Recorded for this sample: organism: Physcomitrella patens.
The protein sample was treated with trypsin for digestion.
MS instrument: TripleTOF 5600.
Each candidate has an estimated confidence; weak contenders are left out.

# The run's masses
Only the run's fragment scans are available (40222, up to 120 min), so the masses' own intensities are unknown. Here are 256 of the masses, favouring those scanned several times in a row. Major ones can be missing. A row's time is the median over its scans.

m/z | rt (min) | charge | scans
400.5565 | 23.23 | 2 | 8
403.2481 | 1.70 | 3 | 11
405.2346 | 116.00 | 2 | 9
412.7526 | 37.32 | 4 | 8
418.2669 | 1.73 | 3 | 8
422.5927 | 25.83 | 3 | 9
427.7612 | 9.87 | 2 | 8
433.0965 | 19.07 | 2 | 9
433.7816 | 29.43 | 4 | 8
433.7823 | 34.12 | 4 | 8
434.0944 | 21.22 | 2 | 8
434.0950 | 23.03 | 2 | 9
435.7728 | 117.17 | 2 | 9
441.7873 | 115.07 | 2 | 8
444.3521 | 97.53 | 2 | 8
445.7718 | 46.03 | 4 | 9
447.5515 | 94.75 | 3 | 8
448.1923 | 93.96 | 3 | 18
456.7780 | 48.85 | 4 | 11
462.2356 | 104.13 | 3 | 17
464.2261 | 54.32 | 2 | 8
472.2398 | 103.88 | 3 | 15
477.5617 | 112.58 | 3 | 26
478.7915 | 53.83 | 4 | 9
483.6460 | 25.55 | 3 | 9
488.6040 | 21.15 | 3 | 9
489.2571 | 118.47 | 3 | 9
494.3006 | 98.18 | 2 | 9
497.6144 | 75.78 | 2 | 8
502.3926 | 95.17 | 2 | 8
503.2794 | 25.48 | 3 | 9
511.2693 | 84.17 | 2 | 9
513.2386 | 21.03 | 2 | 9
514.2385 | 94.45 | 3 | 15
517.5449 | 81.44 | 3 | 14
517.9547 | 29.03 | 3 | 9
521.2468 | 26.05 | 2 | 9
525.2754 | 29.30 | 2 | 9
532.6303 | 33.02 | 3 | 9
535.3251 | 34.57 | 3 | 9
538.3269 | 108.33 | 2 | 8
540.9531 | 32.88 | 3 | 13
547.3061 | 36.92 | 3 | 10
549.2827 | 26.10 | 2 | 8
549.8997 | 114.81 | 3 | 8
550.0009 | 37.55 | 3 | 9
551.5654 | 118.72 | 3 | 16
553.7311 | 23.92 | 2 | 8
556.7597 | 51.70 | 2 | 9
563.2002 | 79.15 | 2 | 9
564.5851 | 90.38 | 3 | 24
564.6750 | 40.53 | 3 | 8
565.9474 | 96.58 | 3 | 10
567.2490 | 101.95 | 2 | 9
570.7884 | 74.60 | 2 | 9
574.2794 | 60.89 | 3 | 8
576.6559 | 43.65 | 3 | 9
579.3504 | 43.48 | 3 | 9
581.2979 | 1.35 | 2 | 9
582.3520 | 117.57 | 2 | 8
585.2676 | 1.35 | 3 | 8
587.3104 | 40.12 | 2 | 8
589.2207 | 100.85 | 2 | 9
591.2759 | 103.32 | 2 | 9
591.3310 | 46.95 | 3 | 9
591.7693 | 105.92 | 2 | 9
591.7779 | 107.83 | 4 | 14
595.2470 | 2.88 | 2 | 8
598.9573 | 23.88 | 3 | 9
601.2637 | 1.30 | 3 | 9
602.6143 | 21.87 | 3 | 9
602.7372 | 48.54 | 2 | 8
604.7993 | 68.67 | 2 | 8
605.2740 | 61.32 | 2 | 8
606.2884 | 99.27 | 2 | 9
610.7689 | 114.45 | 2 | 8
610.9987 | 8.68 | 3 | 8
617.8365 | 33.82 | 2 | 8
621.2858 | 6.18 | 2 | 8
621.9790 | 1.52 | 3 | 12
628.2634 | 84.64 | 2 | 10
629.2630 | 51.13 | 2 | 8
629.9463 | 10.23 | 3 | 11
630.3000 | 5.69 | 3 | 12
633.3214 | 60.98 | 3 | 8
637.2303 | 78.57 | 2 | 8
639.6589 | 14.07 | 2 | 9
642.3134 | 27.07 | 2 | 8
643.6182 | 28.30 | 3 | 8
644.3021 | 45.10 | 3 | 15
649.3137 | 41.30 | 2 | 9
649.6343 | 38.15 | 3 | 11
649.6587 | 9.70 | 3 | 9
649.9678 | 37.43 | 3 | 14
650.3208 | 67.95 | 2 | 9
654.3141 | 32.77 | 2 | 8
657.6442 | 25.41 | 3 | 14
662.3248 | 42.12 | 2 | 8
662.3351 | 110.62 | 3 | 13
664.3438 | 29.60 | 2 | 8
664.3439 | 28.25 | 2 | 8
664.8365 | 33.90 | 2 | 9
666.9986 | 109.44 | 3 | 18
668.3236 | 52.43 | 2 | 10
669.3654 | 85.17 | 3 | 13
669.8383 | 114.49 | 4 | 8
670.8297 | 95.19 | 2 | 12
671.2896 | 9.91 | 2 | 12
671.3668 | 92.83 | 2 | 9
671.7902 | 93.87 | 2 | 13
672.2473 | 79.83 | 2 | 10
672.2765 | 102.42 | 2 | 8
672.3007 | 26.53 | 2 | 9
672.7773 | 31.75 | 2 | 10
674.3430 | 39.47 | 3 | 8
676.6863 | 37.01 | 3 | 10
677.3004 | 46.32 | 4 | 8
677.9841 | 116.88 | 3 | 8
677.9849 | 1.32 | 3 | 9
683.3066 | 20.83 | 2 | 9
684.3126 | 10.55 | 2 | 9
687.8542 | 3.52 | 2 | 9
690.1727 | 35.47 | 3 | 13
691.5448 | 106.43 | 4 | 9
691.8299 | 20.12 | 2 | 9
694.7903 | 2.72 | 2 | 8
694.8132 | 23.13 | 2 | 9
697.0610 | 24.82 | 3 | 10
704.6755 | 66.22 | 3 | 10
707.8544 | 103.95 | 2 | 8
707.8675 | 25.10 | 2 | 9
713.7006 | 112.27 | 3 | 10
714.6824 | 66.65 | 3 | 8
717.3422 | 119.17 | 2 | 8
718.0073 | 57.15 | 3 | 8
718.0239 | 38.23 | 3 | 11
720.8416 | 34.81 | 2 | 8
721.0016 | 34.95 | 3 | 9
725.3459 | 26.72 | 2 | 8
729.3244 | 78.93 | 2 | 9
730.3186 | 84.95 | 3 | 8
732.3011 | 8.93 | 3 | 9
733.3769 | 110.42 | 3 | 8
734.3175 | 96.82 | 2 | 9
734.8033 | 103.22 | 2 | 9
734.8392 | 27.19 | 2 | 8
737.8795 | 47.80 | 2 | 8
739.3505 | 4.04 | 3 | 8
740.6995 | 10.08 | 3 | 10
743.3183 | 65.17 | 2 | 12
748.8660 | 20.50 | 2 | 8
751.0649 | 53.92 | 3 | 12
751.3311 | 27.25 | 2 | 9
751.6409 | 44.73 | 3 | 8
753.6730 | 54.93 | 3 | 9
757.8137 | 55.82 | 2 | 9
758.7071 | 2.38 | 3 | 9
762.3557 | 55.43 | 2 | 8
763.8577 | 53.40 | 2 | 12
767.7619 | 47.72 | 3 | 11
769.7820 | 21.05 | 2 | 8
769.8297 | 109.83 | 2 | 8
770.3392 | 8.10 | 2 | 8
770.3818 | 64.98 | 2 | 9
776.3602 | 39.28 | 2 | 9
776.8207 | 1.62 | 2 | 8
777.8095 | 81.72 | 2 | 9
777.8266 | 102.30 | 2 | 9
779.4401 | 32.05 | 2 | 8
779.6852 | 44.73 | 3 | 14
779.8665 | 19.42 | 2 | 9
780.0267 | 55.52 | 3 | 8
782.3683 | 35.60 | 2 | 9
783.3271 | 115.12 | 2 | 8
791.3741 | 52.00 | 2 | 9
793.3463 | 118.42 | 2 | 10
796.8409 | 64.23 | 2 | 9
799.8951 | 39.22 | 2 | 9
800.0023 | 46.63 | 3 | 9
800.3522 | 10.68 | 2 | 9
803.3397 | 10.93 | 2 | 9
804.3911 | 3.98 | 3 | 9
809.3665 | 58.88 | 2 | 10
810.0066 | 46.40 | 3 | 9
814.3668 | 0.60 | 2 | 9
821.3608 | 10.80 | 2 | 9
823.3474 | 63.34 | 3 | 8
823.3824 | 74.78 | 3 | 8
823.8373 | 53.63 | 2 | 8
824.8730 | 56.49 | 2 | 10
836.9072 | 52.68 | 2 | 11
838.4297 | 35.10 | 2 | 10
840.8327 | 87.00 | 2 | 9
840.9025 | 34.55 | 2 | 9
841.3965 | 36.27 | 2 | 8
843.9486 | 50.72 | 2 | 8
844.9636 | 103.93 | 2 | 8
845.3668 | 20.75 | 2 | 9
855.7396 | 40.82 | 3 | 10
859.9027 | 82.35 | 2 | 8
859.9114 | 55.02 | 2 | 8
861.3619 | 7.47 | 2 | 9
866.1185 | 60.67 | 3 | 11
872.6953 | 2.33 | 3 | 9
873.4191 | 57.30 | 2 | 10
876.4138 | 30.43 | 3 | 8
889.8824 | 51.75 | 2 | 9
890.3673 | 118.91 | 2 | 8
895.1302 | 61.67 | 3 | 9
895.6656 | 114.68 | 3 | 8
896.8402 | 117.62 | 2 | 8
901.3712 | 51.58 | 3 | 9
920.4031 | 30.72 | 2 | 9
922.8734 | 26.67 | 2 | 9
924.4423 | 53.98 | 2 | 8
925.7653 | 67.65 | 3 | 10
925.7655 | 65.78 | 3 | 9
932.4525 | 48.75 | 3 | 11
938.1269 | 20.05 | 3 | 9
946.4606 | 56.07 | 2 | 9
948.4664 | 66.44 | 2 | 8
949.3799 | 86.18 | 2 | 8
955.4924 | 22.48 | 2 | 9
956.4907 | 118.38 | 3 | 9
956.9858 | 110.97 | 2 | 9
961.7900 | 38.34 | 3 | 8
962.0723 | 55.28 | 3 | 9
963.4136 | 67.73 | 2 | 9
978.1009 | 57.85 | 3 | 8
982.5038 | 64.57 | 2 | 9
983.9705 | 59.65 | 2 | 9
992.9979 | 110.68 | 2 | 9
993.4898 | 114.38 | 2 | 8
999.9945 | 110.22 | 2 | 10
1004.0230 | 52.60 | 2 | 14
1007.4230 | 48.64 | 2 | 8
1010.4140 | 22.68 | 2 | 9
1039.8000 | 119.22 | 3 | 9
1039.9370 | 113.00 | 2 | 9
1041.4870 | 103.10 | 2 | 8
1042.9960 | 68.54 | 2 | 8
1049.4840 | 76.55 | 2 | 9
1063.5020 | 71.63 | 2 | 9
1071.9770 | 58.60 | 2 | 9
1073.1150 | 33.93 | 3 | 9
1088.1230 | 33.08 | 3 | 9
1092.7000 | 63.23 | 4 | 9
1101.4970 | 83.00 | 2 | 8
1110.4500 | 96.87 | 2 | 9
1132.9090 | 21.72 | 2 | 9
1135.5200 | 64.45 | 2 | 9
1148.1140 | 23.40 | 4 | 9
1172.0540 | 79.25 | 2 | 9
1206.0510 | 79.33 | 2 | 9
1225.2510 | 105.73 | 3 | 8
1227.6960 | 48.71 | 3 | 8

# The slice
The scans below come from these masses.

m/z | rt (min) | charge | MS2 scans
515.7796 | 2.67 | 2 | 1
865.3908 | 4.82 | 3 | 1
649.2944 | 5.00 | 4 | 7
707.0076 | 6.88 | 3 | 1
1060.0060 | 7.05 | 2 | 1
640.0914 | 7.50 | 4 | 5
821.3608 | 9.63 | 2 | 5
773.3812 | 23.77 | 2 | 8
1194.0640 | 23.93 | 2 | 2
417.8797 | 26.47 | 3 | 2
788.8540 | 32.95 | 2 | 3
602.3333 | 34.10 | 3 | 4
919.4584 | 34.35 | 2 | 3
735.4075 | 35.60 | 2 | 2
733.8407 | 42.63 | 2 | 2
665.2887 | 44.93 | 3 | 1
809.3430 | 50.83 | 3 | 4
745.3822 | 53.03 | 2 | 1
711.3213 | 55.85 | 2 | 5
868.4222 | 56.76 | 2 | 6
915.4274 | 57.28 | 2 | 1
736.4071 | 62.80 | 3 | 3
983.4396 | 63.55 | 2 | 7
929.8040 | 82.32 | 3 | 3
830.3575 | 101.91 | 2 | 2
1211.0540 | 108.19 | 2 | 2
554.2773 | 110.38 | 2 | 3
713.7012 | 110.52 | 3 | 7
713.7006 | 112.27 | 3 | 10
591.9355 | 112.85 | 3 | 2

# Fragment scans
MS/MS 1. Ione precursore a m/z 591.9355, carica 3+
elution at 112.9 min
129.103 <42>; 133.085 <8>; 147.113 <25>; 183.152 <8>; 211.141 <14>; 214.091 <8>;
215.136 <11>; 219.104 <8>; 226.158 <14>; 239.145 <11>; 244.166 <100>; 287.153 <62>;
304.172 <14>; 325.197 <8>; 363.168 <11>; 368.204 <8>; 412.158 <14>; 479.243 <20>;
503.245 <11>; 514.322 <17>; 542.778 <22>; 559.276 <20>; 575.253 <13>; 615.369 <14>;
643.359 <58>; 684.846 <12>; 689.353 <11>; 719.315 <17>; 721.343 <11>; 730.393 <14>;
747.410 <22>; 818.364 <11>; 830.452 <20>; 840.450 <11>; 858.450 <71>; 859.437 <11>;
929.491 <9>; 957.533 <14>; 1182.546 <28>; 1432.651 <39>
Top hit: FRPLESQVS[+79.9663]M[+15.9949]GSDPK [0.90] or FRPLESQVSM[+15.9949]GS[+79.9663]DPK [0.10]
The doubt is over which residue is modified.
Fragment ions, taking the likeliest candidate: y1-H2O = 129.103 | y1 = 147.113 | y2-H2O = 226.158 | y2 = 244.166 | b2-NH3 = 287.153 | b2 = 304.172 | y5 = 503.245 | b4 = 514.322 | parent-H3PO4+++ = 559.276 | b5 = 643.359 | y7-H3PO4 = 719.315 | b6 = 730.393 | y8-H3PO4 = 818.364 | a7 = 830.452 | b7-H2O = 840.450 | b7 = 858.450 | b8 = 957.533 | b13-H3PO4 = 1432.651

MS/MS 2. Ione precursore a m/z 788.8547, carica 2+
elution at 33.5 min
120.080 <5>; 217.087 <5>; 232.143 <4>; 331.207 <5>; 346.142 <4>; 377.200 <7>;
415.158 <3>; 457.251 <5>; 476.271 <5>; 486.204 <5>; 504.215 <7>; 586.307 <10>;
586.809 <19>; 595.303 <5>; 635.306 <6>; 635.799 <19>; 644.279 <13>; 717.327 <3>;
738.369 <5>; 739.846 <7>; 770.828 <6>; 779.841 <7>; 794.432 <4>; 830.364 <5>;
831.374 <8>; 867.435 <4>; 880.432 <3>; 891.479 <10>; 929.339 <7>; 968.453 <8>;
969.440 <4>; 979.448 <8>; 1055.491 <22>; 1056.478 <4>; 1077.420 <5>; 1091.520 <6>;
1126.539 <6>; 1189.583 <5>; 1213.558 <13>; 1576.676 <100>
Top hit: ESFSASTEFDVTEK [0.99]
Fragment ions: F immonium = 120.080 | b3-H2O = 346.142 | y3 = 377.200 | y4 = 476.271 | b5-H2O = 504.215 | y6 = 738.369 | parent-H2O++ = 779.841 | y8 = 968.453 | y9 = 1055.491 | y10 = 1126.539 | y11 = 1213.558

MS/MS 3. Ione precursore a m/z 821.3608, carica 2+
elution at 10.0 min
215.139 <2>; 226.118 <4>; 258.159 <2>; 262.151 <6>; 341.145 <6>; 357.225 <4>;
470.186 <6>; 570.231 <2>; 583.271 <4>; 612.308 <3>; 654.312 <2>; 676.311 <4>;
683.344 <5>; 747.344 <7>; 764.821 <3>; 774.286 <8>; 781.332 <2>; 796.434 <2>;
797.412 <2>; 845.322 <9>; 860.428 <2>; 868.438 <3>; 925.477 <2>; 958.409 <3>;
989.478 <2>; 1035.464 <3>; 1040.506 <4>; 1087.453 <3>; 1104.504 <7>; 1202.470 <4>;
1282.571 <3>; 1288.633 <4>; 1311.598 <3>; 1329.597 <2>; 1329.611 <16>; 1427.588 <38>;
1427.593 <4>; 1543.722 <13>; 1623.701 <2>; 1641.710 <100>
Top hit: ITPQDEIAGM[+15.9949]DVT[+79.9663]R [0.99]
Fragment ions: b2 = 215.139 | internal PQ = 226.118 | y2-H3PO4 = 258.159 | internal PQD = 341.145 | y3-H3PO4 = 357.225 | internal PQDE = 470.186 | y4 = 570.231 | internal PQDEI = 583.271 | internal PQDEIA = 654.312 | y6-H3PO4 = 676.311 | y7-H3PO4 = 747.344 | y13++ = 764.821 | y6 = 774.286 | b7 = 797.412 | y7 = 845.322 | y8-H3PO4 = 860.428 | b8 = 868.438 | b9 = 925.477 | y8 = 958.409 | y9-H3PO4 = 989.478 | y9 = 1087.453 | y10-H3PO4 = 1104.504 | y10 = 1202.470 | y12-H3PO4 = 1329.611 | y12 = 1427.588 | parent = 1641.710

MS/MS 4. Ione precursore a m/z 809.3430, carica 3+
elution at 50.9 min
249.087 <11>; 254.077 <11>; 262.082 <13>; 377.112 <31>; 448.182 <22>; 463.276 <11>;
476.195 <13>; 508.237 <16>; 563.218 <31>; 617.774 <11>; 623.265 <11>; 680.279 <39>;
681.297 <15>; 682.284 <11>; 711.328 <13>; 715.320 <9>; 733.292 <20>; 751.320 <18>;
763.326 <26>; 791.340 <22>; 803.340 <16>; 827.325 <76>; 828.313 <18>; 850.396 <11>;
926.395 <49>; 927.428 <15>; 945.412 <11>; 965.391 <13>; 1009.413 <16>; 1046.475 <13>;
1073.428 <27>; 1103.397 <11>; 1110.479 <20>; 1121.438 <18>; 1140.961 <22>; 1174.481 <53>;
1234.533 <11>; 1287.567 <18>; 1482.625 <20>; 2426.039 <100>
Top hit: unassigned

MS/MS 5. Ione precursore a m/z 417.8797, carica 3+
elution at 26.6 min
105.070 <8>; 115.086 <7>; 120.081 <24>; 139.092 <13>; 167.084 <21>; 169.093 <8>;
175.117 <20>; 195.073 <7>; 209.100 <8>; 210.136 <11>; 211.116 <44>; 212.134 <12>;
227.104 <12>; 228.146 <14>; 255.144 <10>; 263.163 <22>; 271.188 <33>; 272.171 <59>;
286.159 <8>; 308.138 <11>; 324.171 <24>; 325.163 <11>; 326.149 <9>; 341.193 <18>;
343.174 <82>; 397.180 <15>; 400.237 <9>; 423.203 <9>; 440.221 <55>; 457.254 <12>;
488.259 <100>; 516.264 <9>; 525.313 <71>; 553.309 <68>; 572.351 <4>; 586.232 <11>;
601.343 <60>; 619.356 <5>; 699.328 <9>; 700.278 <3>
Top hit: ARDPILFS[+79.9663]PR [0.99]
Fragment ions: F immonium = 120.081 | y1 = 175.117 | b2-H2O = 210.136 | b2-NH3 = 211.116 | b2 = 228.146 | y2-NH3 = 255.144 | y2 = 272.171 | b3-H2O = 325.163 | b3-NH3 = 326.149 | y3-H3PO4 = 341.193 | b3 = 343.174 | b4-NH3 = 423.203 | b4 = 440.221 | y4-H3PO4 = 488.259 | a5 = 525.313 | b5 = 553.309 | y4 = 586.232 | y5-H3PO4 = 601.343 | y5 = 699.328

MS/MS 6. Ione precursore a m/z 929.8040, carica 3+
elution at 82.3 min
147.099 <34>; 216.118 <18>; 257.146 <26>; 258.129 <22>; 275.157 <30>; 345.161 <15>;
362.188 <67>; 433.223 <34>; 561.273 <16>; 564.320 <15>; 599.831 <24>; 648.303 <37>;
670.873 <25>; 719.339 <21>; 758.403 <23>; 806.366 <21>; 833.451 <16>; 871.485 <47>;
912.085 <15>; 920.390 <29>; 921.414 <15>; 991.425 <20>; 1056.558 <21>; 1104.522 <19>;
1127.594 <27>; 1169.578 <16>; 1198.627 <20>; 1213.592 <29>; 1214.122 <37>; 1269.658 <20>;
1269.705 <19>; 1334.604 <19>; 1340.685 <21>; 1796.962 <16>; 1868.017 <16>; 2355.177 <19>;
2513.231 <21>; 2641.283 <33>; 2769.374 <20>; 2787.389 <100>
Top hit: KVTDATAALNAAAAALTELANSASQASQQ [0.90]
Fragment ions: y5 = 561.273 | b13++ = 599.831 | y6 = 648.303 | b15++ = 670.873 | y7 = 719.339 | b8 = 758.403 | y8 = 806.366 | b18-H2O++ = 833.451 | b9 = 871.485 | y9 = 920.390 | y10 = 991.425 | b11 = 1056.558 | y11 = 1104.522 | b12 = 1127.594 | b25-NH3++ = 1169.578 | b13 = 1198.627 | b14 = 1269.658 | y13 = 1334.604 | b15 = 1340.685 | b19 = 1796.962 | b20 = 1868.017 | b25 = 2355.177 | b27 = 2513.231 | y28-H2O = 2641.283 | parent = 2787.389

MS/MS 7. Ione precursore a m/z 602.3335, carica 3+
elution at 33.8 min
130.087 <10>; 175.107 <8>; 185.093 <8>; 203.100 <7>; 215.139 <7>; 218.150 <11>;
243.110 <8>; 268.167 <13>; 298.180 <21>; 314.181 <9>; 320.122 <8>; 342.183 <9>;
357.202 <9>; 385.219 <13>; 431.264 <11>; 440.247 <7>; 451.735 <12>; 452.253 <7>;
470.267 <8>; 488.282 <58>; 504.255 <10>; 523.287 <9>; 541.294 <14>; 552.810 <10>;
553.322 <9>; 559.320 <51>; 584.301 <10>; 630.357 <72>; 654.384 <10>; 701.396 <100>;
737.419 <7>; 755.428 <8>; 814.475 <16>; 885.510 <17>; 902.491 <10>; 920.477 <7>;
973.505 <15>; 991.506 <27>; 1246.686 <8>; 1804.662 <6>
Top hit: TTLTAALTM[+15.9949]ALAAAGGGVAK [0.90]
Fragment ions: y1-NH3 = 130.087 | a2 = 175.107 | b2-H2O = 185.093 | b2 = 203.100 | internal TL = 215.139 | y2 = 218.150 | internal AGGG = 243.110 | b3-H2O = 298.180 | y5 = 431.264 | b5-H2O = 470.267 | y6 = 488.282 | b6-H2O = 541.294 | y7 = 559.320 | y8 = 630.357 | b7-H2O = 654.384 | y9 = 701.396 | b8-H2O = 755.428 | y10 = 814.475 | y11 = 885.510 | b9 = 920.477 | b10-H2O = 973.505 | b10 = 991.506 | b13 = 1246.686

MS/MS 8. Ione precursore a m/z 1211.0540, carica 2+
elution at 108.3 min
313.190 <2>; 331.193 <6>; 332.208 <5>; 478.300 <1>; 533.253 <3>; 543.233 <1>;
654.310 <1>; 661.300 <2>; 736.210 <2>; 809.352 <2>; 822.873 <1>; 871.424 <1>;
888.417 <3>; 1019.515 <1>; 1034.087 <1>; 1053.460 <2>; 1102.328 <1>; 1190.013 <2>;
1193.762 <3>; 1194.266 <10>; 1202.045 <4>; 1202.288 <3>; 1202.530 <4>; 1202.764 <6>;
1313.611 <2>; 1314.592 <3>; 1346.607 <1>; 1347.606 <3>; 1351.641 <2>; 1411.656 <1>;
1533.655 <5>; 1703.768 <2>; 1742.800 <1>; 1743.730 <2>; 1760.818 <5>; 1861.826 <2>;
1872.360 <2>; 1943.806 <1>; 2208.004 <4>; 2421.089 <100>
Top hit: NVAAGM[+15.9949]TGGLGYFLDEDDTFPSK [0.90]
Fragment ions: y3-H2O = 313.190 | y3 = 331.193 | b6-NH3 = 543.233 | b8-CH4SO = 654.310 | b7 = 661.300 | y7 = 809.352 | b10 = 888.417 | parent-H2O++ = 1202.045 | parent-NH3++ = 1202.530 | y11 = 1313.611 | b14-NH3 = 1351.641 | y13 = 1533.655 | y15 = 1703.768 | y16-H2O = 1742.800 | y16-NH3 = 1743.730 | y16 = 1760.818 | y17 = 1861.826 | b19 = 1943.806 | y21 = 2208.004

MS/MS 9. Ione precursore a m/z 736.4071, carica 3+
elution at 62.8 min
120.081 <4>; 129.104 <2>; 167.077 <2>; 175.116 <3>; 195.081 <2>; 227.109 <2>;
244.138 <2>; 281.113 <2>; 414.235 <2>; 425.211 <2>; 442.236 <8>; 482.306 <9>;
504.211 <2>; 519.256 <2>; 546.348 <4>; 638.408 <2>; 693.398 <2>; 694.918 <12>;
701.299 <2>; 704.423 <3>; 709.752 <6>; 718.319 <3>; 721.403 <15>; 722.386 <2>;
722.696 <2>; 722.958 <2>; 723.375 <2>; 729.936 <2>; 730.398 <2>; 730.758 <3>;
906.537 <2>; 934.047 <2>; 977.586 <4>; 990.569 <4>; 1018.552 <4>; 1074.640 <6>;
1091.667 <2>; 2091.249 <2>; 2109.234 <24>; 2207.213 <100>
Top hit: RSPTPLS[+79.9663]PSLPASVVRPPLR [0.90]
Fragment ions: y1 = 175.116 | b2-NH3 = 227.109 | b2 = 244.138 | b4-NH3 = 425.211 | b4 = 442.236 | y4 = 482.306 | y10++ = 546.348 | y5 = 638.408 | y13++ = 694.918 | b7-H3PO4 = 721.403 | parent-H2O+++ = 730.398 | y8-NH3 = 906.537 | y9-NH3 = 977.586 | b10-H3PO4 = 1018.552 | y10-NH3 = 1074.640 | y10 = 1091.667

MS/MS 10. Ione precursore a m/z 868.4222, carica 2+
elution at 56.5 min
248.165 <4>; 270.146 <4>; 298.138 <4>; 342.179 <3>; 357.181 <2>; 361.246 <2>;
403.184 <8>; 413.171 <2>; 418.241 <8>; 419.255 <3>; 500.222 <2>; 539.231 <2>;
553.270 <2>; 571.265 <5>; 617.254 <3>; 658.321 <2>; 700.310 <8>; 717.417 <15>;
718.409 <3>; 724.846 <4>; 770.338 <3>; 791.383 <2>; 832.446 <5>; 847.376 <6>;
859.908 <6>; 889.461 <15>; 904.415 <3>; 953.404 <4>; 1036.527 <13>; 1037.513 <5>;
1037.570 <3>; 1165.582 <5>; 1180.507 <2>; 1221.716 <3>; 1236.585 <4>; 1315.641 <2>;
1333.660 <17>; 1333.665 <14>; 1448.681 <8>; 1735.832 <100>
Top hit: SSLDPAEFGDPTSAITK [0.99]
Fragment ions: y2 = 248.165 | b3-H2O = 270.146 | internal PAE = 298.138 | y3 = 361.246 | b4 = 403.184 | b6-H2O = 553.270 | b6 = 571.265 | internal PAEFGD = 617.254 | y13-H2O++ = 658.321 | b7 = 700.310 | y7 = 717.417 | y14++ = 724.846 | y8 = 832.446 | b8 = 847.376 | parent-NH3++ = 859.908 | y9 = 889.461 | b9 = 904.415 | y10 = 1036.527 | y11 = 1165.582 | y13-H2O = 1315.641 | y13 = 1333.665 | y14 = 1448.681 | parent = 1735.832

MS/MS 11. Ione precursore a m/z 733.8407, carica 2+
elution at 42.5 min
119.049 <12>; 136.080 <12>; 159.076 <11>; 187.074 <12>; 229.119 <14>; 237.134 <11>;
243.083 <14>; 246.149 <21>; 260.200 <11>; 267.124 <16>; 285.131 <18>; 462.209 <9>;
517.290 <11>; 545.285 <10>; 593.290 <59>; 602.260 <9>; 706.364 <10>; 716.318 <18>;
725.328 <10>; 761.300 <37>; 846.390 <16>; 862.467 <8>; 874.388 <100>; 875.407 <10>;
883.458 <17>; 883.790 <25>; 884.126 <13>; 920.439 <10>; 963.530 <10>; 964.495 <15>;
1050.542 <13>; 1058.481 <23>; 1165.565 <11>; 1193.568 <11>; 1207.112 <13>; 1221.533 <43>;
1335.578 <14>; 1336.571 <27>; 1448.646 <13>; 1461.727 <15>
Top hit: DADDSTRLPSYNL [0.99]
Fragment ions: a2 = 159.076 | b2 = 187.074 | y2-NH3 = 229.119 | y2 = 246.149 | y5 = 593.290 | b11-H2O++ = 602.260 | y6 = 706.364 | parent-NH3++ = 725.328 | b7 = 761.300 | a8 = 846.390 | y7 = 862.467 | b8 = 874.388 | y8 = 963.530 | y9 = 1050.542 | b10 = 1058.481 | y10 = 1165.565 | b11 = 1221.533 | b12 = 1335.578

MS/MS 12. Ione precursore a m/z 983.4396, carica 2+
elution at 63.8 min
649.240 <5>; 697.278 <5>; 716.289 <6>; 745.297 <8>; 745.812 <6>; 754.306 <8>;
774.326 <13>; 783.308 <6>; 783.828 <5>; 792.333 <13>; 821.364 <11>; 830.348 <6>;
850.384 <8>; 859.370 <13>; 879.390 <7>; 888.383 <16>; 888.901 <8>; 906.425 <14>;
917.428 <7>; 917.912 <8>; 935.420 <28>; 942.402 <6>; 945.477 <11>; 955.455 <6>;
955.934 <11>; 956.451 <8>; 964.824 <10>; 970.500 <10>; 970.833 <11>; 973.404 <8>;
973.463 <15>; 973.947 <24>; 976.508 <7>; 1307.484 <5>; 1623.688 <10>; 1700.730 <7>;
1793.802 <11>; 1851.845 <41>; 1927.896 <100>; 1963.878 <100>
Top hit: unidentified

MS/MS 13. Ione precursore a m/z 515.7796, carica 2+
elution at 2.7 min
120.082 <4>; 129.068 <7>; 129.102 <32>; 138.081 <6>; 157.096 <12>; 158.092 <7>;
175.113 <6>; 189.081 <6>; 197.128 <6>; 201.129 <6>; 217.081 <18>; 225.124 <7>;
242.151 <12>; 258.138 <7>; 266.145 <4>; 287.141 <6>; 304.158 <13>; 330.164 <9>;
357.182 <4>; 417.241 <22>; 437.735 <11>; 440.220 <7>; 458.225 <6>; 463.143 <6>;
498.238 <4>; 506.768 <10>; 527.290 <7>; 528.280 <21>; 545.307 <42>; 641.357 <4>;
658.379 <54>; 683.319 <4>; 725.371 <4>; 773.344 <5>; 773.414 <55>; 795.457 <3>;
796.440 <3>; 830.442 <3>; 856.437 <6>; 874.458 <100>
Top hit: GVTDLQLER [0.99]
Fragment ions: a2 = 129.102 | b2 = 157.096 | y1-NH3 = 158.092 | internal TD = 217.081 | y2 = 304.158 | internal TDL = 330.164 | y3 = 417.241 | y7++ = 437.735 | internal TDLQ = 458.225 | parent-H2O++ = 506.768 | y4-H2O = 527.290 | y4-NH3 = 528.280 | y4 = 545.307 | y5-NH3 = 641.357 | y5 = 658.379 | y6 = 773.414 | b8 = 856.437 | y7 = 874.458

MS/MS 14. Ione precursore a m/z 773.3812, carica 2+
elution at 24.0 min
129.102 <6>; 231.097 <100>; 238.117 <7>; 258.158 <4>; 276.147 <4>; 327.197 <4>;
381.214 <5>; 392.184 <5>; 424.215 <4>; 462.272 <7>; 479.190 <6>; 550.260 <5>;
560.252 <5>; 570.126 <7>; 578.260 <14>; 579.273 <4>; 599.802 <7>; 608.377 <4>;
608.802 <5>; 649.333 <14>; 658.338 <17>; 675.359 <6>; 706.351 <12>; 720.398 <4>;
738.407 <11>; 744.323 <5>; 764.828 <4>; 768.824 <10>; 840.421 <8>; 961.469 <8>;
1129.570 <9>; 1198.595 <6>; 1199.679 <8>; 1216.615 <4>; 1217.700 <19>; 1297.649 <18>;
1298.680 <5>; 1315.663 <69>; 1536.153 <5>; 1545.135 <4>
Top hit: T[+79.9663]PSLVKPSAPASVPD [0.75] or TPS[+79.9663]LVKPSAPASVPD [0.25]
The doubt is over which residue is modified.
Fragment ions, taking the likeliest candidate: y2 = 231.097 | b4-H3PO4 = 381.214 | b4 = 479.190 | a5 = 550.260 | b5-H2O = 560.252 | b5 = 578.260 | b12-H2O++ = 599.802 | b6-H3PO4 = 608.377 | b12++ = 608.802 | b13-H2O++ = 649.333 | b13++ = 658.338 | b6 = 706.351 | y9 = 840.421 | b9 = 961.469 | b11 = 1129.570 | b12-H2O = 1198.595 | b12 = 1216.615 | b13-H3PO4 = 1217.700 | b13-H2O = 1297.649 | b13 = 1315.663

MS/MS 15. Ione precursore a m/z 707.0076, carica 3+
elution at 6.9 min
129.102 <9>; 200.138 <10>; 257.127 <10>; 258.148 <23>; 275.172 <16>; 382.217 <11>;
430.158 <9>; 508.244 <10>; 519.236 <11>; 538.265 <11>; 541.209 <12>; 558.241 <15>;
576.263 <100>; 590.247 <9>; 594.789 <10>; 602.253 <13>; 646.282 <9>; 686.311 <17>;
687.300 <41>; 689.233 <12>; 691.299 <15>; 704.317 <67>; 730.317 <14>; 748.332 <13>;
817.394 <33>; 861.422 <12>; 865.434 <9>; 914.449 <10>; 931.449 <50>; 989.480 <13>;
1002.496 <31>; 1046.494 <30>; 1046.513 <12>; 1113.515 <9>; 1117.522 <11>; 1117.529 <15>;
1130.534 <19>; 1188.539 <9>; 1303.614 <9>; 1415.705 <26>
Top hit: AGISNM[+15.9949]TGLQGAANIQGEDQK [0.99]
Fragment ions: y1-H2O = 129.102 | internal QGA = 257.127 | y2-NH3 = 258.148 | y2 = 275.172 | internal QGED = 430.158 | y4 = 519.236 | y5-H2O = 558.241 | y5 = 576.263 | y6-H2O = 686.311 | y6-NH3 = 687.300 | b7 = 691.299 | y6 = 704.317 | b8-H2O = 730.317 | b8 = 748.332 | y7 = 817.394 | b9 = 861.422 | y8 = 931.449 | b10 = 989.480 | y9 = 1002.496 | b11 = 1046.494 | y11-NH3 = 1113.515 | b12 = 1117.529 | y11 = 1130.534 | b15 = 1415.705

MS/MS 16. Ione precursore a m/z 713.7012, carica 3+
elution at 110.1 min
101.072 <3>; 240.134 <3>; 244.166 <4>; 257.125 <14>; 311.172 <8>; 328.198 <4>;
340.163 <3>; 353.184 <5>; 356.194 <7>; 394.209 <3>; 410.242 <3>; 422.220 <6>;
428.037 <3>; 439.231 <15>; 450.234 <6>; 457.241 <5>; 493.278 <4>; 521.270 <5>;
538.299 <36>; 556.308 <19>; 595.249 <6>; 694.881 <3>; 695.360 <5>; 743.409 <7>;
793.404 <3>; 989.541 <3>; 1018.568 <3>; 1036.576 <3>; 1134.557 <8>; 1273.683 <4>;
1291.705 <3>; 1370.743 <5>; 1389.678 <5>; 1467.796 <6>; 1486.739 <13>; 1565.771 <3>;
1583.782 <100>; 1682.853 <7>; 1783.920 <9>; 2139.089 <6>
Top hit: AGQVTVPPPSAPAAATKPSS[+79.9663]PK [0.75] or AGQVTVPPPSAPAAATKPS[+79.9663]SPK [0.15]
The doubt is over which residue is modified.
Fragment ions, taking the likeliest candidate: a2 = 101.072 | internal APA = 240.134 | y2 = 244.166 | b3 = 257.125 | internal APAA = 311.172 | a4 = 328.198 | internal PPSA = 353.184 | b4 = 356.194 | b5-H2O = 439.231 | internal PPPSA = 450.234 | b5 = 457.241 | internal PPSAPA = 521.270 | b6-H2O = 538.299 | b6 = 556.308 | y5 = 595.249 | y15-H3PO4++ = 694.881 | y16-H3PO4++ = 743.409 | y11-H3PO4 = 1036.576 | y11 = 1134.557 | y14-H3PO4 = 1291.705 | y14 = 1389.678 | y15 = 1486.739 | y16-H2O = 1565.771 | y16 = 1583.782 | y17 = 1682.853 | parent = 2139.089

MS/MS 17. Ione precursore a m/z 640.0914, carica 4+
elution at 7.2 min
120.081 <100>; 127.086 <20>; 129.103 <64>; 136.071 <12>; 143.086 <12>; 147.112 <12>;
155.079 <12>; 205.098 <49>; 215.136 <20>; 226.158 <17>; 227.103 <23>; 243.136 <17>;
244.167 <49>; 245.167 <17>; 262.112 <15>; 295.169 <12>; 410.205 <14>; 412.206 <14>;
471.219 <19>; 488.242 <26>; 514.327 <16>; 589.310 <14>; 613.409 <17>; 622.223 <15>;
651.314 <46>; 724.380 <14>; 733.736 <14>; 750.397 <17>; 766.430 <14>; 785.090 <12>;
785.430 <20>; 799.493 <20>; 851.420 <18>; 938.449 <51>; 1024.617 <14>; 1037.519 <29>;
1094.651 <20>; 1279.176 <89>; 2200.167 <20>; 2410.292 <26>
Top hit: FGGPPEEVTVKPKS[+79.9663]PQSVVAAKPK [0.80] or FGGPPEEVT[+79.9663]VKPKSPQSVVAAKPK [0.10]
The doubt is over which residue is modified.
Fragment ions, taking the likeliest candidate: F immonium = 120.081 | y1-H2O = 129.103 | y1 = 147.112 | b2 = 205.098 | y2-H2O = 226.158 | y2 = 244.167 | y5 = 514.327 | y6 = 613.409 | y20+++ = 733.736 | y22+++ = 785.090 | y22+++ isotope = 785.430 | y8 = 799.493 | y10 = 1024.617 | parent++ = 1279.176 | y23 = 2410.292

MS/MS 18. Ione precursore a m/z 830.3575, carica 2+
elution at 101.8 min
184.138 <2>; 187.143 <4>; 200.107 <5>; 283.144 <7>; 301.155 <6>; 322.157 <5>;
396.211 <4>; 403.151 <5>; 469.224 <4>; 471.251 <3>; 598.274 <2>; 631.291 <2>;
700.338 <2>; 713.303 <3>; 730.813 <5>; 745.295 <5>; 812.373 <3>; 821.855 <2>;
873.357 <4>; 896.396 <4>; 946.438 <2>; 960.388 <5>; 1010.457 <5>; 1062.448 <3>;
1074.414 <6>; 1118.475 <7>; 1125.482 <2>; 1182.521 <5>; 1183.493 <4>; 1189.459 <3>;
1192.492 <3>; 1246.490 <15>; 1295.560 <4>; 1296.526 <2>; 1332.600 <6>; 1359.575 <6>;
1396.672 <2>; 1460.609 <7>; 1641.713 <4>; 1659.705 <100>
Top hit: AQTLGDNSQM[+15.9949]EFM[+15.9949]R [0.99]
Fragment ions: b3-H2O = 283.144 | b3 = 301.155 | y2 = 322.157 | y3 = 469.224 | b5 = 471.251 | y4 = 598.274 | b7 = 700.338 | y12++ = 730.813 | y5 = 745.295 | parent-NH3++ = 821.855 | y6 = 873.357 | y7-CH4SO = 896.396 | y7 = 960.388 | b10 = 1062.448 | y8 = 1074.414 | y9 = 1189.459 | y10 = 1246.490 | y11-CH4SO = 1295.560 | y11 = 1359.575 | y12 = 1460.609 | parent = 1659.705

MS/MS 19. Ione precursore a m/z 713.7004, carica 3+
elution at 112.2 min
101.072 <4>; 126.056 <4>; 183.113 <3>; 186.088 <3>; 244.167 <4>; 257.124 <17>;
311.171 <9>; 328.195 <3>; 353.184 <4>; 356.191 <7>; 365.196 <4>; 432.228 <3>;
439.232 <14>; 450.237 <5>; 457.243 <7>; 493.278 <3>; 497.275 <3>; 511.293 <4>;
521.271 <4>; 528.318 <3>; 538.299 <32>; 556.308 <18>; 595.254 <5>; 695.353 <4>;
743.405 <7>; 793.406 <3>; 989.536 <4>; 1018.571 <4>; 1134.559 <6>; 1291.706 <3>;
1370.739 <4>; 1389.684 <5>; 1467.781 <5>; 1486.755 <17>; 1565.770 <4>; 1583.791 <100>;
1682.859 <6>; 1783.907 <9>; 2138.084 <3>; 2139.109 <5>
Top hit: AGQVTVPPPSAPAAATKPSS[+79.9663]PK [0.75] or AGQVTVPPPSAPAAATKPS[+79.9663]SPK [0.10]
The doubt is over which residue is modified.
Fragment ions, taking the likeliest candidate: a2 = 101.072 | internal GQ = 186.088 | y2 = 244.167 | b3 = 257.124 | internal APAA = 311.171 | internal PPSA = 353.184 | b4 = 356.191 | b5-H2O = 439.232 | internal PPPSA = 450.237 | b5 = 457.243 | y5-H3PO4 = 497.275 | internal PPSAPA = 521.271 | a6 = 528.318 | b6-H2O = 538.299 | b6 = 556.308 | y5 = 595.254 | y14++ = 695.353 | y16-H3PO4++ = 743.405 | y11 = 1134.559 | y14-H3PO4 = 1291.706 | y14 = 1389.684 | y15 = 1486.755 | y16-H2O = 1565.770 | y16 = 1583.791 | y17 = 1682.859 | y18 = 1783.907

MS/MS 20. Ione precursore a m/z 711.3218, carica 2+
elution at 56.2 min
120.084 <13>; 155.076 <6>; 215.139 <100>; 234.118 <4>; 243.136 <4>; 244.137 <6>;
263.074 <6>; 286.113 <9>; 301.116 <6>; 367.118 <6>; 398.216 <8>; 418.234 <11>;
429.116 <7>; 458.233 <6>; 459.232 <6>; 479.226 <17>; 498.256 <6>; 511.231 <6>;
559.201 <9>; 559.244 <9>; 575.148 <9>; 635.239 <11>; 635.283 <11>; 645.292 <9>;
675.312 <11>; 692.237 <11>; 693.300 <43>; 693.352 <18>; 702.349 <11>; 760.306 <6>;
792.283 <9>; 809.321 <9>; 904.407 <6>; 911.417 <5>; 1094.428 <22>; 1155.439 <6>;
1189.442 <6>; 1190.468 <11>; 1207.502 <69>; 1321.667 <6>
Top hit: EGNFDM[+15.9949]VGNNIPV [0.70] or other [0.30]
Fragment ions: F immonium = 120.084 | y2 = 215.139 | b3 = 301.116 | b6-H2O = 692.237 | b7-NH3 = 792.283 | b7 = 809.321 | b10 = 1094.428 | b11-NH3 = 1190.468 | b11 = 1207.502

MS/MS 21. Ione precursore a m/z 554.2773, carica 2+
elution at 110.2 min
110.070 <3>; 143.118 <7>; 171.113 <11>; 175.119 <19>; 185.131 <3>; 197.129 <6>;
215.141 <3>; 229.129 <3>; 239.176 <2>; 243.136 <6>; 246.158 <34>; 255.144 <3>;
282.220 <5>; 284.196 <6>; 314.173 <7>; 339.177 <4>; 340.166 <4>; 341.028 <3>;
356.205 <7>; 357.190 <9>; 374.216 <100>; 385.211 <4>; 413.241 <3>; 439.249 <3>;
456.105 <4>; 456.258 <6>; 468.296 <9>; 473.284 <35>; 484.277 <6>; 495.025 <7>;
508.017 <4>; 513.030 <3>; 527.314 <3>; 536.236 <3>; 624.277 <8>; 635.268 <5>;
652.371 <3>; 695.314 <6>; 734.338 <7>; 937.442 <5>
Top hit: no peptide assigned

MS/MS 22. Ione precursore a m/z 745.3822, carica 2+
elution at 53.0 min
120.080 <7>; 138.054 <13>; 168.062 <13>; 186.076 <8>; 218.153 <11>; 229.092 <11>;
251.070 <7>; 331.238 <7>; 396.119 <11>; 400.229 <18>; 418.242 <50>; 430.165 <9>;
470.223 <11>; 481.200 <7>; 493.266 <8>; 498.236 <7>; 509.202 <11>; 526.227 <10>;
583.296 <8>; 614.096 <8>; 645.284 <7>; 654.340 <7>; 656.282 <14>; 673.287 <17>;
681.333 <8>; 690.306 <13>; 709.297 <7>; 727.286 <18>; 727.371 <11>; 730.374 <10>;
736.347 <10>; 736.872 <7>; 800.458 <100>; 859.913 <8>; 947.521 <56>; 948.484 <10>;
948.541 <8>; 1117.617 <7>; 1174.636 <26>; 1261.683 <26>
Top hit: NNSGGLFPSGVEIAK [0.90]
Fragment ions: F immonium = 120.080 | y2 = 218.153 | b2 = 229.092 | y3 = 331.238 | b5 = 430.165 | internal PSGVE = 470.223 | b6-NH3 = 526.227 | b7-NH3 = 673.287 | parent-NH3++ = 736.872 | y8 = 800.458 | y9 = 947.521 | y11 = 1117.617 | y12 = 1174.636 | y13 = 1261.683

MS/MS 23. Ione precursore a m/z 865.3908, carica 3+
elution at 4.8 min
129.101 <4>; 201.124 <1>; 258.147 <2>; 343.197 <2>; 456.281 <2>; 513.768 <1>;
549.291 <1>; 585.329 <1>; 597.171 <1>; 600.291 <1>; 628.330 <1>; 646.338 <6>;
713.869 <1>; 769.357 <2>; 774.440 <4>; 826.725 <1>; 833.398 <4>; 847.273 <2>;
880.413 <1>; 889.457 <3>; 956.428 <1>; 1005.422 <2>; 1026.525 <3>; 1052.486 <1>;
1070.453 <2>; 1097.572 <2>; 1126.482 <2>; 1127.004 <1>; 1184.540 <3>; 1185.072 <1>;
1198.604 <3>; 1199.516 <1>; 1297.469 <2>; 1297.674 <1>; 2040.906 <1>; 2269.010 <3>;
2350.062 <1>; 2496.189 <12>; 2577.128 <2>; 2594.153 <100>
Top hit: KVDLES[+79.9663]DGEDEVTAHDKPSSVEK [0.99]
Fragment ions: y1-H2O = 129.101 | y2-H2O = 258.147 | b3 = 343.197 | b4 = 456.281 | y9++ = 513.768 | y5 = 549.291 | b5 = 585.329 | y6-H2O = 628.330 | y6 = 646.338 | y13++ = 713.869 | b7-H3PO4 = 769.357 | y7 = 774.440 | y8 = 889.457 | y18-H3PO4++ = 956.428 | y18++ = 1005.422 | y9 = 1026.525 | b10-H3PO4 = 1070.453 | y10 = 1097.572 | y20++ = 1126.482 | y22-H3PO4++ = 1184.540 | y11 = 1198.604 | b11-H3PO4 = 1199.516 | b11 = 1297.469 | y12 = 1297.674 | y19-H3PO4 = 2040.906 | y21-H3PO4 = 2269.010 | b22-H3PO4 = 2350.062 | parent = 2594.153

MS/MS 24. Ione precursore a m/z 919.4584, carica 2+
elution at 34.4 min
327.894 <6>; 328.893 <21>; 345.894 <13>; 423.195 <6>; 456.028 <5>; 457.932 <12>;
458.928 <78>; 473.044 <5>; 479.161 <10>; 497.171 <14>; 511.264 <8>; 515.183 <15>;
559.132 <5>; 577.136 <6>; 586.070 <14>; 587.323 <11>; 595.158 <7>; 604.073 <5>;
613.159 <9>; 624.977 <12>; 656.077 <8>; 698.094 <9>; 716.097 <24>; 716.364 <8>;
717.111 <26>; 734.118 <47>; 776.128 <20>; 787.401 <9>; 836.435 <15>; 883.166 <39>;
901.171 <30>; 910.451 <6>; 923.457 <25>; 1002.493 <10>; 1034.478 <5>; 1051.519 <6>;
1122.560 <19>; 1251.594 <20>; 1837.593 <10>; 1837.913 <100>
Top hit: M[+15.9949]VVLQAEQSYLNEAAR [0.70] or M[+15.9949]VVLQEAQSYLNEAAR [0.20]
The order of two neighbouring residues is in doubt.
Fragment ions, taking the likeliest candidate: b5 = 587.323 | b7 = 787.401 | parent-H2O++ = 910.451 | y8 = 923.457 | b9 = 1002.493 | y9 = 1051.519 | y11 = 1251.594 | parent = 1837.913

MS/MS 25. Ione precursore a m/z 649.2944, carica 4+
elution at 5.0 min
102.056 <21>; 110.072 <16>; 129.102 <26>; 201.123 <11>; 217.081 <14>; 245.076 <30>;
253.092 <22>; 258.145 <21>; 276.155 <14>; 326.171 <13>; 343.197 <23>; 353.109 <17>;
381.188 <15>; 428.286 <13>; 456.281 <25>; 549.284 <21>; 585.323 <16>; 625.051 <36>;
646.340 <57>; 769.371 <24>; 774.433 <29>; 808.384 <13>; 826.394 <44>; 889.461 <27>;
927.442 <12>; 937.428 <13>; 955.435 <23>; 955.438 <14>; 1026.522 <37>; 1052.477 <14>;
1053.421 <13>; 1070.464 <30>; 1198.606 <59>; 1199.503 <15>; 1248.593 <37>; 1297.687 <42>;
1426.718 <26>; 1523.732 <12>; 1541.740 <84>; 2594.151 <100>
Same neutral mass as scan 23, at another charge and at about the same time. Recurring here: scan 23's b4, b5, y5, y6, y7, y8, y9 and y11.
Top hit: KVDLES[+79.9663]DGEDEVTAHDKPSSVEK [0.99]
Fragment ions: E immonium = 102.056 | H immonium = 110.072 | y1-H2O = 129.102 | internal VT = 201.123 | internal ED-CO = 217.081 | internal ED = 245.076 | internal HD = 253.092 | y2-H2O = 258.145 | y2 = 276.155 | b3-NH3 = 326.171 | b3 = 343.197 | internal HDK = 381.188 | a4 = 428.286 | b4 = 456.281 | y5 = 549.284 | b5 = 585.323 | y6 = 646.340 | b7-H3PO4 = 769.371 | y7 = 774.433 | b8-H3PO4 = 826.394 | y8 = 889.461 | b9-H3PO4 = 955.438 | y9 = 1026.522 | b9 = 1053.421 | b10-H3PO4 = 1070.464 | y11 = 1198.606 | b11-H3PO4 = 1199.503 | y13 = 1426.718 | y14-H2O = 1523.732 | y14 = 1541.740 | parent = 2594.151

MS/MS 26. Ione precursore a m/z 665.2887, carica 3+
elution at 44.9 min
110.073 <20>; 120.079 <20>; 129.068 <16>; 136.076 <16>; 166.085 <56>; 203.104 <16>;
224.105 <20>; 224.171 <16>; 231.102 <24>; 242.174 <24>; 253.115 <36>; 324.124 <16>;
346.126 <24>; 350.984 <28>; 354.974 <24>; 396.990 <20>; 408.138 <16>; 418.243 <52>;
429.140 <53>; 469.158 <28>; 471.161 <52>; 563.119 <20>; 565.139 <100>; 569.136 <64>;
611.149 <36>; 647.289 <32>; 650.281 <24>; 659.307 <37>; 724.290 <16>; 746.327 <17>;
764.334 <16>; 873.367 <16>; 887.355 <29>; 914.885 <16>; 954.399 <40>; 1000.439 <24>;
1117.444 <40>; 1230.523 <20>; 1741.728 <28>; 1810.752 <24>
Top hit: TEDINHEDYLNGPNESF [0.90]
Fragment ions: H immonium = 110.073 | F immonium = 120.079 | Y immonium = 136.076 | y1 = 166.085 | a2 = 203.104 | b2 = 231.102 | y2 = 253.115 | b3 = 346.126 | internal EDY = 408.138 | y6 = 650.281 | y7 = 764.334 | y15-H2O++ = 873.367 | b16++ = 914.885 | b8 = 954.399 | b9 = 1117.444 | b10 = 1230.523 | b15 = 1741.728 | b16-H2O = 1810.752

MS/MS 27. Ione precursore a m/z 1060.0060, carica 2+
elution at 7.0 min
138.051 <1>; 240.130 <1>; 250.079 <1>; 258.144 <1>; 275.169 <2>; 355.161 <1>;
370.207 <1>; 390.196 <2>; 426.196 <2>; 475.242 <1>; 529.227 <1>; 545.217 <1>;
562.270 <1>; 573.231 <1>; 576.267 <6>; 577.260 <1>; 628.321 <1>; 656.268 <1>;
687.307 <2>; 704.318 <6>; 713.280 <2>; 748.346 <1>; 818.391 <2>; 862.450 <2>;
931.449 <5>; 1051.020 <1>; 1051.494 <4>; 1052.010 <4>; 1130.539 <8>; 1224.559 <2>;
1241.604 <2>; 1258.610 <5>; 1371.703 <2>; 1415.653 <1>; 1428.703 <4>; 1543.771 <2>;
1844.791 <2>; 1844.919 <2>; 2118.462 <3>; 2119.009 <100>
Same neutral mass as scan 15, at another charge and at about the same time. Shared peaks include that scan's y2, y5, y6, y8 and y11.
Top hit: AGISNM[+15.9949]TGLQGAANIQGEDQK [0.90]
Fragment ions: y2-NH3 = 258.144 | y2 = 275.169 | internal LQGA = 370.207 | y3 = 390.196 | b5-NH3 = 426.196 | b6-NH3 = 573.231 | y5 = 576.267 | y6-NH3 = 687.307 | y6 = 704.318 | y8 = 931.449 | parent-H2O++ = 1051.020 | parent-NH3++ = 1051.494 | y11 = 1130.539 | y12 = 1258.610 | y13 = 1371.703 | y14 = 1428.703 | b16 = 1543.771 | parent = 2119.009

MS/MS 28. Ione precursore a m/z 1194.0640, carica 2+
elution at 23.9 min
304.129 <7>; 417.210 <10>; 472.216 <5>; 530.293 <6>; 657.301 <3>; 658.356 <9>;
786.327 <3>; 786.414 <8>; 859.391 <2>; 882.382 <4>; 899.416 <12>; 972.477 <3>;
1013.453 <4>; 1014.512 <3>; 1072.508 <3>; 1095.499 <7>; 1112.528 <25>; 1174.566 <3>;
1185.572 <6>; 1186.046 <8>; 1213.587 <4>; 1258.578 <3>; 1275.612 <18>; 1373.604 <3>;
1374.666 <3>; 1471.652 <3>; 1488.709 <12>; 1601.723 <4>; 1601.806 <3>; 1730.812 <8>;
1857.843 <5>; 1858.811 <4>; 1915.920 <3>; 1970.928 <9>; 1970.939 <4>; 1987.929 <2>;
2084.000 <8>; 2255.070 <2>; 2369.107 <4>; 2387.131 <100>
Top hit: GQNTAGQEINVTC[+57.0215]EVQQLLGNN [0.99]
Fragment ions: y3 = 304.129 | y4 = 417.210 | b5 = 472.216 | y5 = 530.293 | b7 = 657.301 | y6 = 658.356 | b8 = 786.327 | y7 = 786.414 | b9-NH3 = 882.382 | b9 = 899.416 | b10 = 1013.453 | y9 = 1014.512 | b11-NH3 = 1095.499 | b11 = 1112.528 | y10 = 1174.566 | parent-NH3++ = 1185.572 | b12 = 1213.587 | y11-NH3 = 1258.578 | y11 = 1275.612 | b13 = 1373.604 | y12 = 1374.666 | y13 = 1488.709 | b15 = 1601.723 | y14 = 1601.806 | y15 = 1730.812 | b17 = 1857.843 | y17 = 1915.920 | b18 = 1970.928 | b19 = 2084.000 | b21 = 2255.070 | parent = 2387.131

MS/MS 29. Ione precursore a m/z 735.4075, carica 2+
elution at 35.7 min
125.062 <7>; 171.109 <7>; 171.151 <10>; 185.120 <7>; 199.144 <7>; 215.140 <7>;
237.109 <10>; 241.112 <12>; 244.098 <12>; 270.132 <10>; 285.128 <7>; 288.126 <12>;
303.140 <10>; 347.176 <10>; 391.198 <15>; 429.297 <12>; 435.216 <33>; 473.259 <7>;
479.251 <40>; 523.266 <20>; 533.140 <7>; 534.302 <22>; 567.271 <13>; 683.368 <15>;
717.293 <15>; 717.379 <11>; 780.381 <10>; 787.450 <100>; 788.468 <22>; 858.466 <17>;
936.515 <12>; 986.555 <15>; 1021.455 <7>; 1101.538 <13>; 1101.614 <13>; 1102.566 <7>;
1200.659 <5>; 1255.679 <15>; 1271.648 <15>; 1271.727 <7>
Top hit: VVAVDQAPGVRYPV [0.70] or other [0.30]
Fragment ions: a2 = 171.151 | b2 = 199.144 | y2 = 215.140 | y4 = 534.302 | b7 = 683.368 | y7 = 787.450 | b10 = 936.515 | y9 = 986.555 | y11 = 1200.659 | b12 = 1255.679

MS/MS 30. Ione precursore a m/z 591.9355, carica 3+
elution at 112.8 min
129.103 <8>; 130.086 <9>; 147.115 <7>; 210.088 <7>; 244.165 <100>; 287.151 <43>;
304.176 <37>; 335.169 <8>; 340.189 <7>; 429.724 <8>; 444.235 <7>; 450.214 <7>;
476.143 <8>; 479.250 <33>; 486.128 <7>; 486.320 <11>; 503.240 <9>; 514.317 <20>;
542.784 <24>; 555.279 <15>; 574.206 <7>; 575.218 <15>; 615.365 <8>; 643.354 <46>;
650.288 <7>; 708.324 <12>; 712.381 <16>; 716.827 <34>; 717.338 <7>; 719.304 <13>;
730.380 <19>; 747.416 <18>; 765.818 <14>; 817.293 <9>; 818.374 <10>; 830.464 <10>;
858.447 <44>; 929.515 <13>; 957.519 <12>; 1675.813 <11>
The same precursor as scan 1 and at about the same time. The peaks in common include scan 1's b4, b5, b6, b7, b8, y1, y2 and y5.
Top hit: FRPLESQVS[+79.9663]M[+15.9949]GSDPK [0.95] or FRPLESQVSM[+15.9949]GS[+79.9663]DPK [0.05]
The doubt is over which residue is modified.
Fragment ions, taking the likeliest candidate: y1-H2O = 129.103 | y1-NH3 = 130.086 | y1 = 147.115 | y2 = 244.165 | b2-NH3 = 287.151 | b2 = 304.176 | internal PLE = 340.189 | b7++ = 429.724 | a4 = 486.320 | y5 = 503.240 | b4 = 514.317 | internal PLESQ = 555.279 | a5 = 615.365 | b5 = 643.354 | y6 = 650.288 | b6-H2O = 712.381 | b13-H3PO4++ = 716.827 | y7-H3PO4 = 719.304 | b6 = 730.380 | b13++ = 765.818 | y7 = 817.293 | y8-H3PO4 = 818.374 | b7 = 858.447 | a8 = 929.515 | b8 = 957.519

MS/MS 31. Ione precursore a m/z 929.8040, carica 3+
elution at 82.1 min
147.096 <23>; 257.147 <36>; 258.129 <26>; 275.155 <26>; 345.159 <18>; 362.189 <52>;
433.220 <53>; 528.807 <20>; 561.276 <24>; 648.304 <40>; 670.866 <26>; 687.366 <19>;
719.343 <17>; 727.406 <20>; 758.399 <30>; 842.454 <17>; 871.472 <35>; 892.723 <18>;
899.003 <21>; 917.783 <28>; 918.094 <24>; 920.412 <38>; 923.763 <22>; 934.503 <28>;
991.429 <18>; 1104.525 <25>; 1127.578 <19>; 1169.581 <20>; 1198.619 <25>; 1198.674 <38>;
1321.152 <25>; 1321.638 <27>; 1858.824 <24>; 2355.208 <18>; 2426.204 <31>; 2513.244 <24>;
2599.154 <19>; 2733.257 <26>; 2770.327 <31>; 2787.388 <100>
The same precursor as scan 6 and at about the same time. Recurring here: that scan's b15++, b25, b27, y6, y7, y9, y10 and y11.
Top hit: KVTDATAALNAAAAALTELANSASQASQQ [0.90]
Fragment ions: y6 = 648.304 | b15++ = 670.866 | b7 = 687.366 | y7 = 719.343 | b16++ = 727.406 | b8 = 758.399 | b18++ = 842.454 | b9 = 871.472 | b19++ = 899.003 | y9 = 920.412 | b20++ = 934.503 | y10 = 991.429 | y11 = 1104.525 | b25-NH3++ = 1169.581 | b28++ = 1321.152 | b25 = 2355.208 | b26 = 2426.204 | b27 = 2513.244 | parent = 2787.388

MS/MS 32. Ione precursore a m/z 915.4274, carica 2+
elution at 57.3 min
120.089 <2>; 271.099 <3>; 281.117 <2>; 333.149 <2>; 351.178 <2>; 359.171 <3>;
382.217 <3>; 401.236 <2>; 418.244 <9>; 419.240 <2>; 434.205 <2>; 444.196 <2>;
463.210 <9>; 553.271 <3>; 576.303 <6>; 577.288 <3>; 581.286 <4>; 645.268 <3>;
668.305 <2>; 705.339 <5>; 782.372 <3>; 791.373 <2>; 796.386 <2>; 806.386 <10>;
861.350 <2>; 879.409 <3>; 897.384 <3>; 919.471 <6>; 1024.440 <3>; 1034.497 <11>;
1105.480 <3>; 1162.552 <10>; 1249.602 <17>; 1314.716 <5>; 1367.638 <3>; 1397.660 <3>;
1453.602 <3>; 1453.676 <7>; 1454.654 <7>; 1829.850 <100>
Top hit: FTQGFSGADITEIC[+57.0215]QR [0.99]
Fragment ions: b3-H2O = 359.171 | b4 = 434.205 | y3 = 463.210 | y9++ = 553.271 | b6 = 668.305 | y5 = 705.339 | y14-H2O++ = 782.372 | y14++ = 791.373 | y6 = 806.386 | y7 = 919.471 | y8 = 1034.497 | y10 = 1162.552 | y11 = 1249.602 | b13 = 1367.638 | y13 = 1453.676 | parent = 1829.850

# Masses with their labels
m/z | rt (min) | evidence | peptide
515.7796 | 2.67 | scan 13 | GVTDLQLER
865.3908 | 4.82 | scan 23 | KVDLES[+79.9663]DGEDEVTAHDKPSSVEK
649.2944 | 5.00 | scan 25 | KVDLES[+79.9663]DGEDEVTAHDKPSSVEK
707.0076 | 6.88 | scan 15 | AGISNM[+15.9949]TGLQGAANIQGEDQK
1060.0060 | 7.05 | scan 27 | AGISNM[+15.9949]TGLQGAANIQGEDQK
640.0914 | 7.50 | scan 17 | FGGPPEEVTVKPKS[+79.9663]PQSVVAAKPK (site uncertain)
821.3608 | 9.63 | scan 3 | ITPQDEIAGM[+15.9949]DVT[+79.9663]R
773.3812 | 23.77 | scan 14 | T[+79.9663]PSLVKPSAPASVPD (site uncertain)
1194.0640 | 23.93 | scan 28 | GQNTAGQEINVTC[+57.0215]EVQQLLGNN
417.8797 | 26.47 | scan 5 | ARDPILFS[+79.9663]PR
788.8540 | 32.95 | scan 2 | ESFSASTEFDVTEK
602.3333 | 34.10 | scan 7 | TTLTAALTM[+15.9949]ALAAAGGGVAK
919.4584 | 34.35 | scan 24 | M[+15.9949]VVLQAEQSYLNEAAR (uncertain)
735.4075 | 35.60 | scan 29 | VVAVDQAPGVRYPV (uncertain)
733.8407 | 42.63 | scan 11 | DADDSTRLPSYNL
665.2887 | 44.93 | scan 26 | TEDINHEDYLNGPNESF
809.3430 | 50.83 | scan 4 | unknown
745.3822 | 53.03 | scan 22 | NNSGGLFPSGVEIAK
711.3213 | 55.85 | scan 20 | EGNFDM[+15.9949]VGNNIPV (uncertain)
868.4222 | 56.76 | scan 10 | SSLDPAEFGDPTSAITK
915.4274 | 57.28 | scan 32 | FTQGFSGADITEIC[+57.0215]QR
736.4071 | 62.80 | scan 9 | RSPTPLS[+79.9663]PSLPASVVRPPLR
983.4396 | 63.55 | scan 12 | unknown
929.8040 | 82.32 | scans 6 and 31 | KVTDATAALNAAAAALTELANSASQASQQ
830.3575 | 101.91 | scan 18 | AQTLGDNSQM[+15.9949]EFM[+15.9949]R
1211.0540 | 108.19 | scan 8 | NVAAGM[+15.9949]TGGLGYFLDEDDTFPSK
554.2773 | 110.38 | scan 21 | unknown
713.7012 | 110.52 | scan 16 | AGQVTVPPPSAPAAATKPSS[+79.9663]PK (site uncertain)
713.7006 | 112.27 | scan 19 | AGQVTVPPPSAPAAATKPSS[+79.9663]PK (site uncertain)
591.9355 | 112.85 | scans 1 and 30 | FRPLESQVS[+79.9663]M[+15.9949]GSDPK (site uncertain)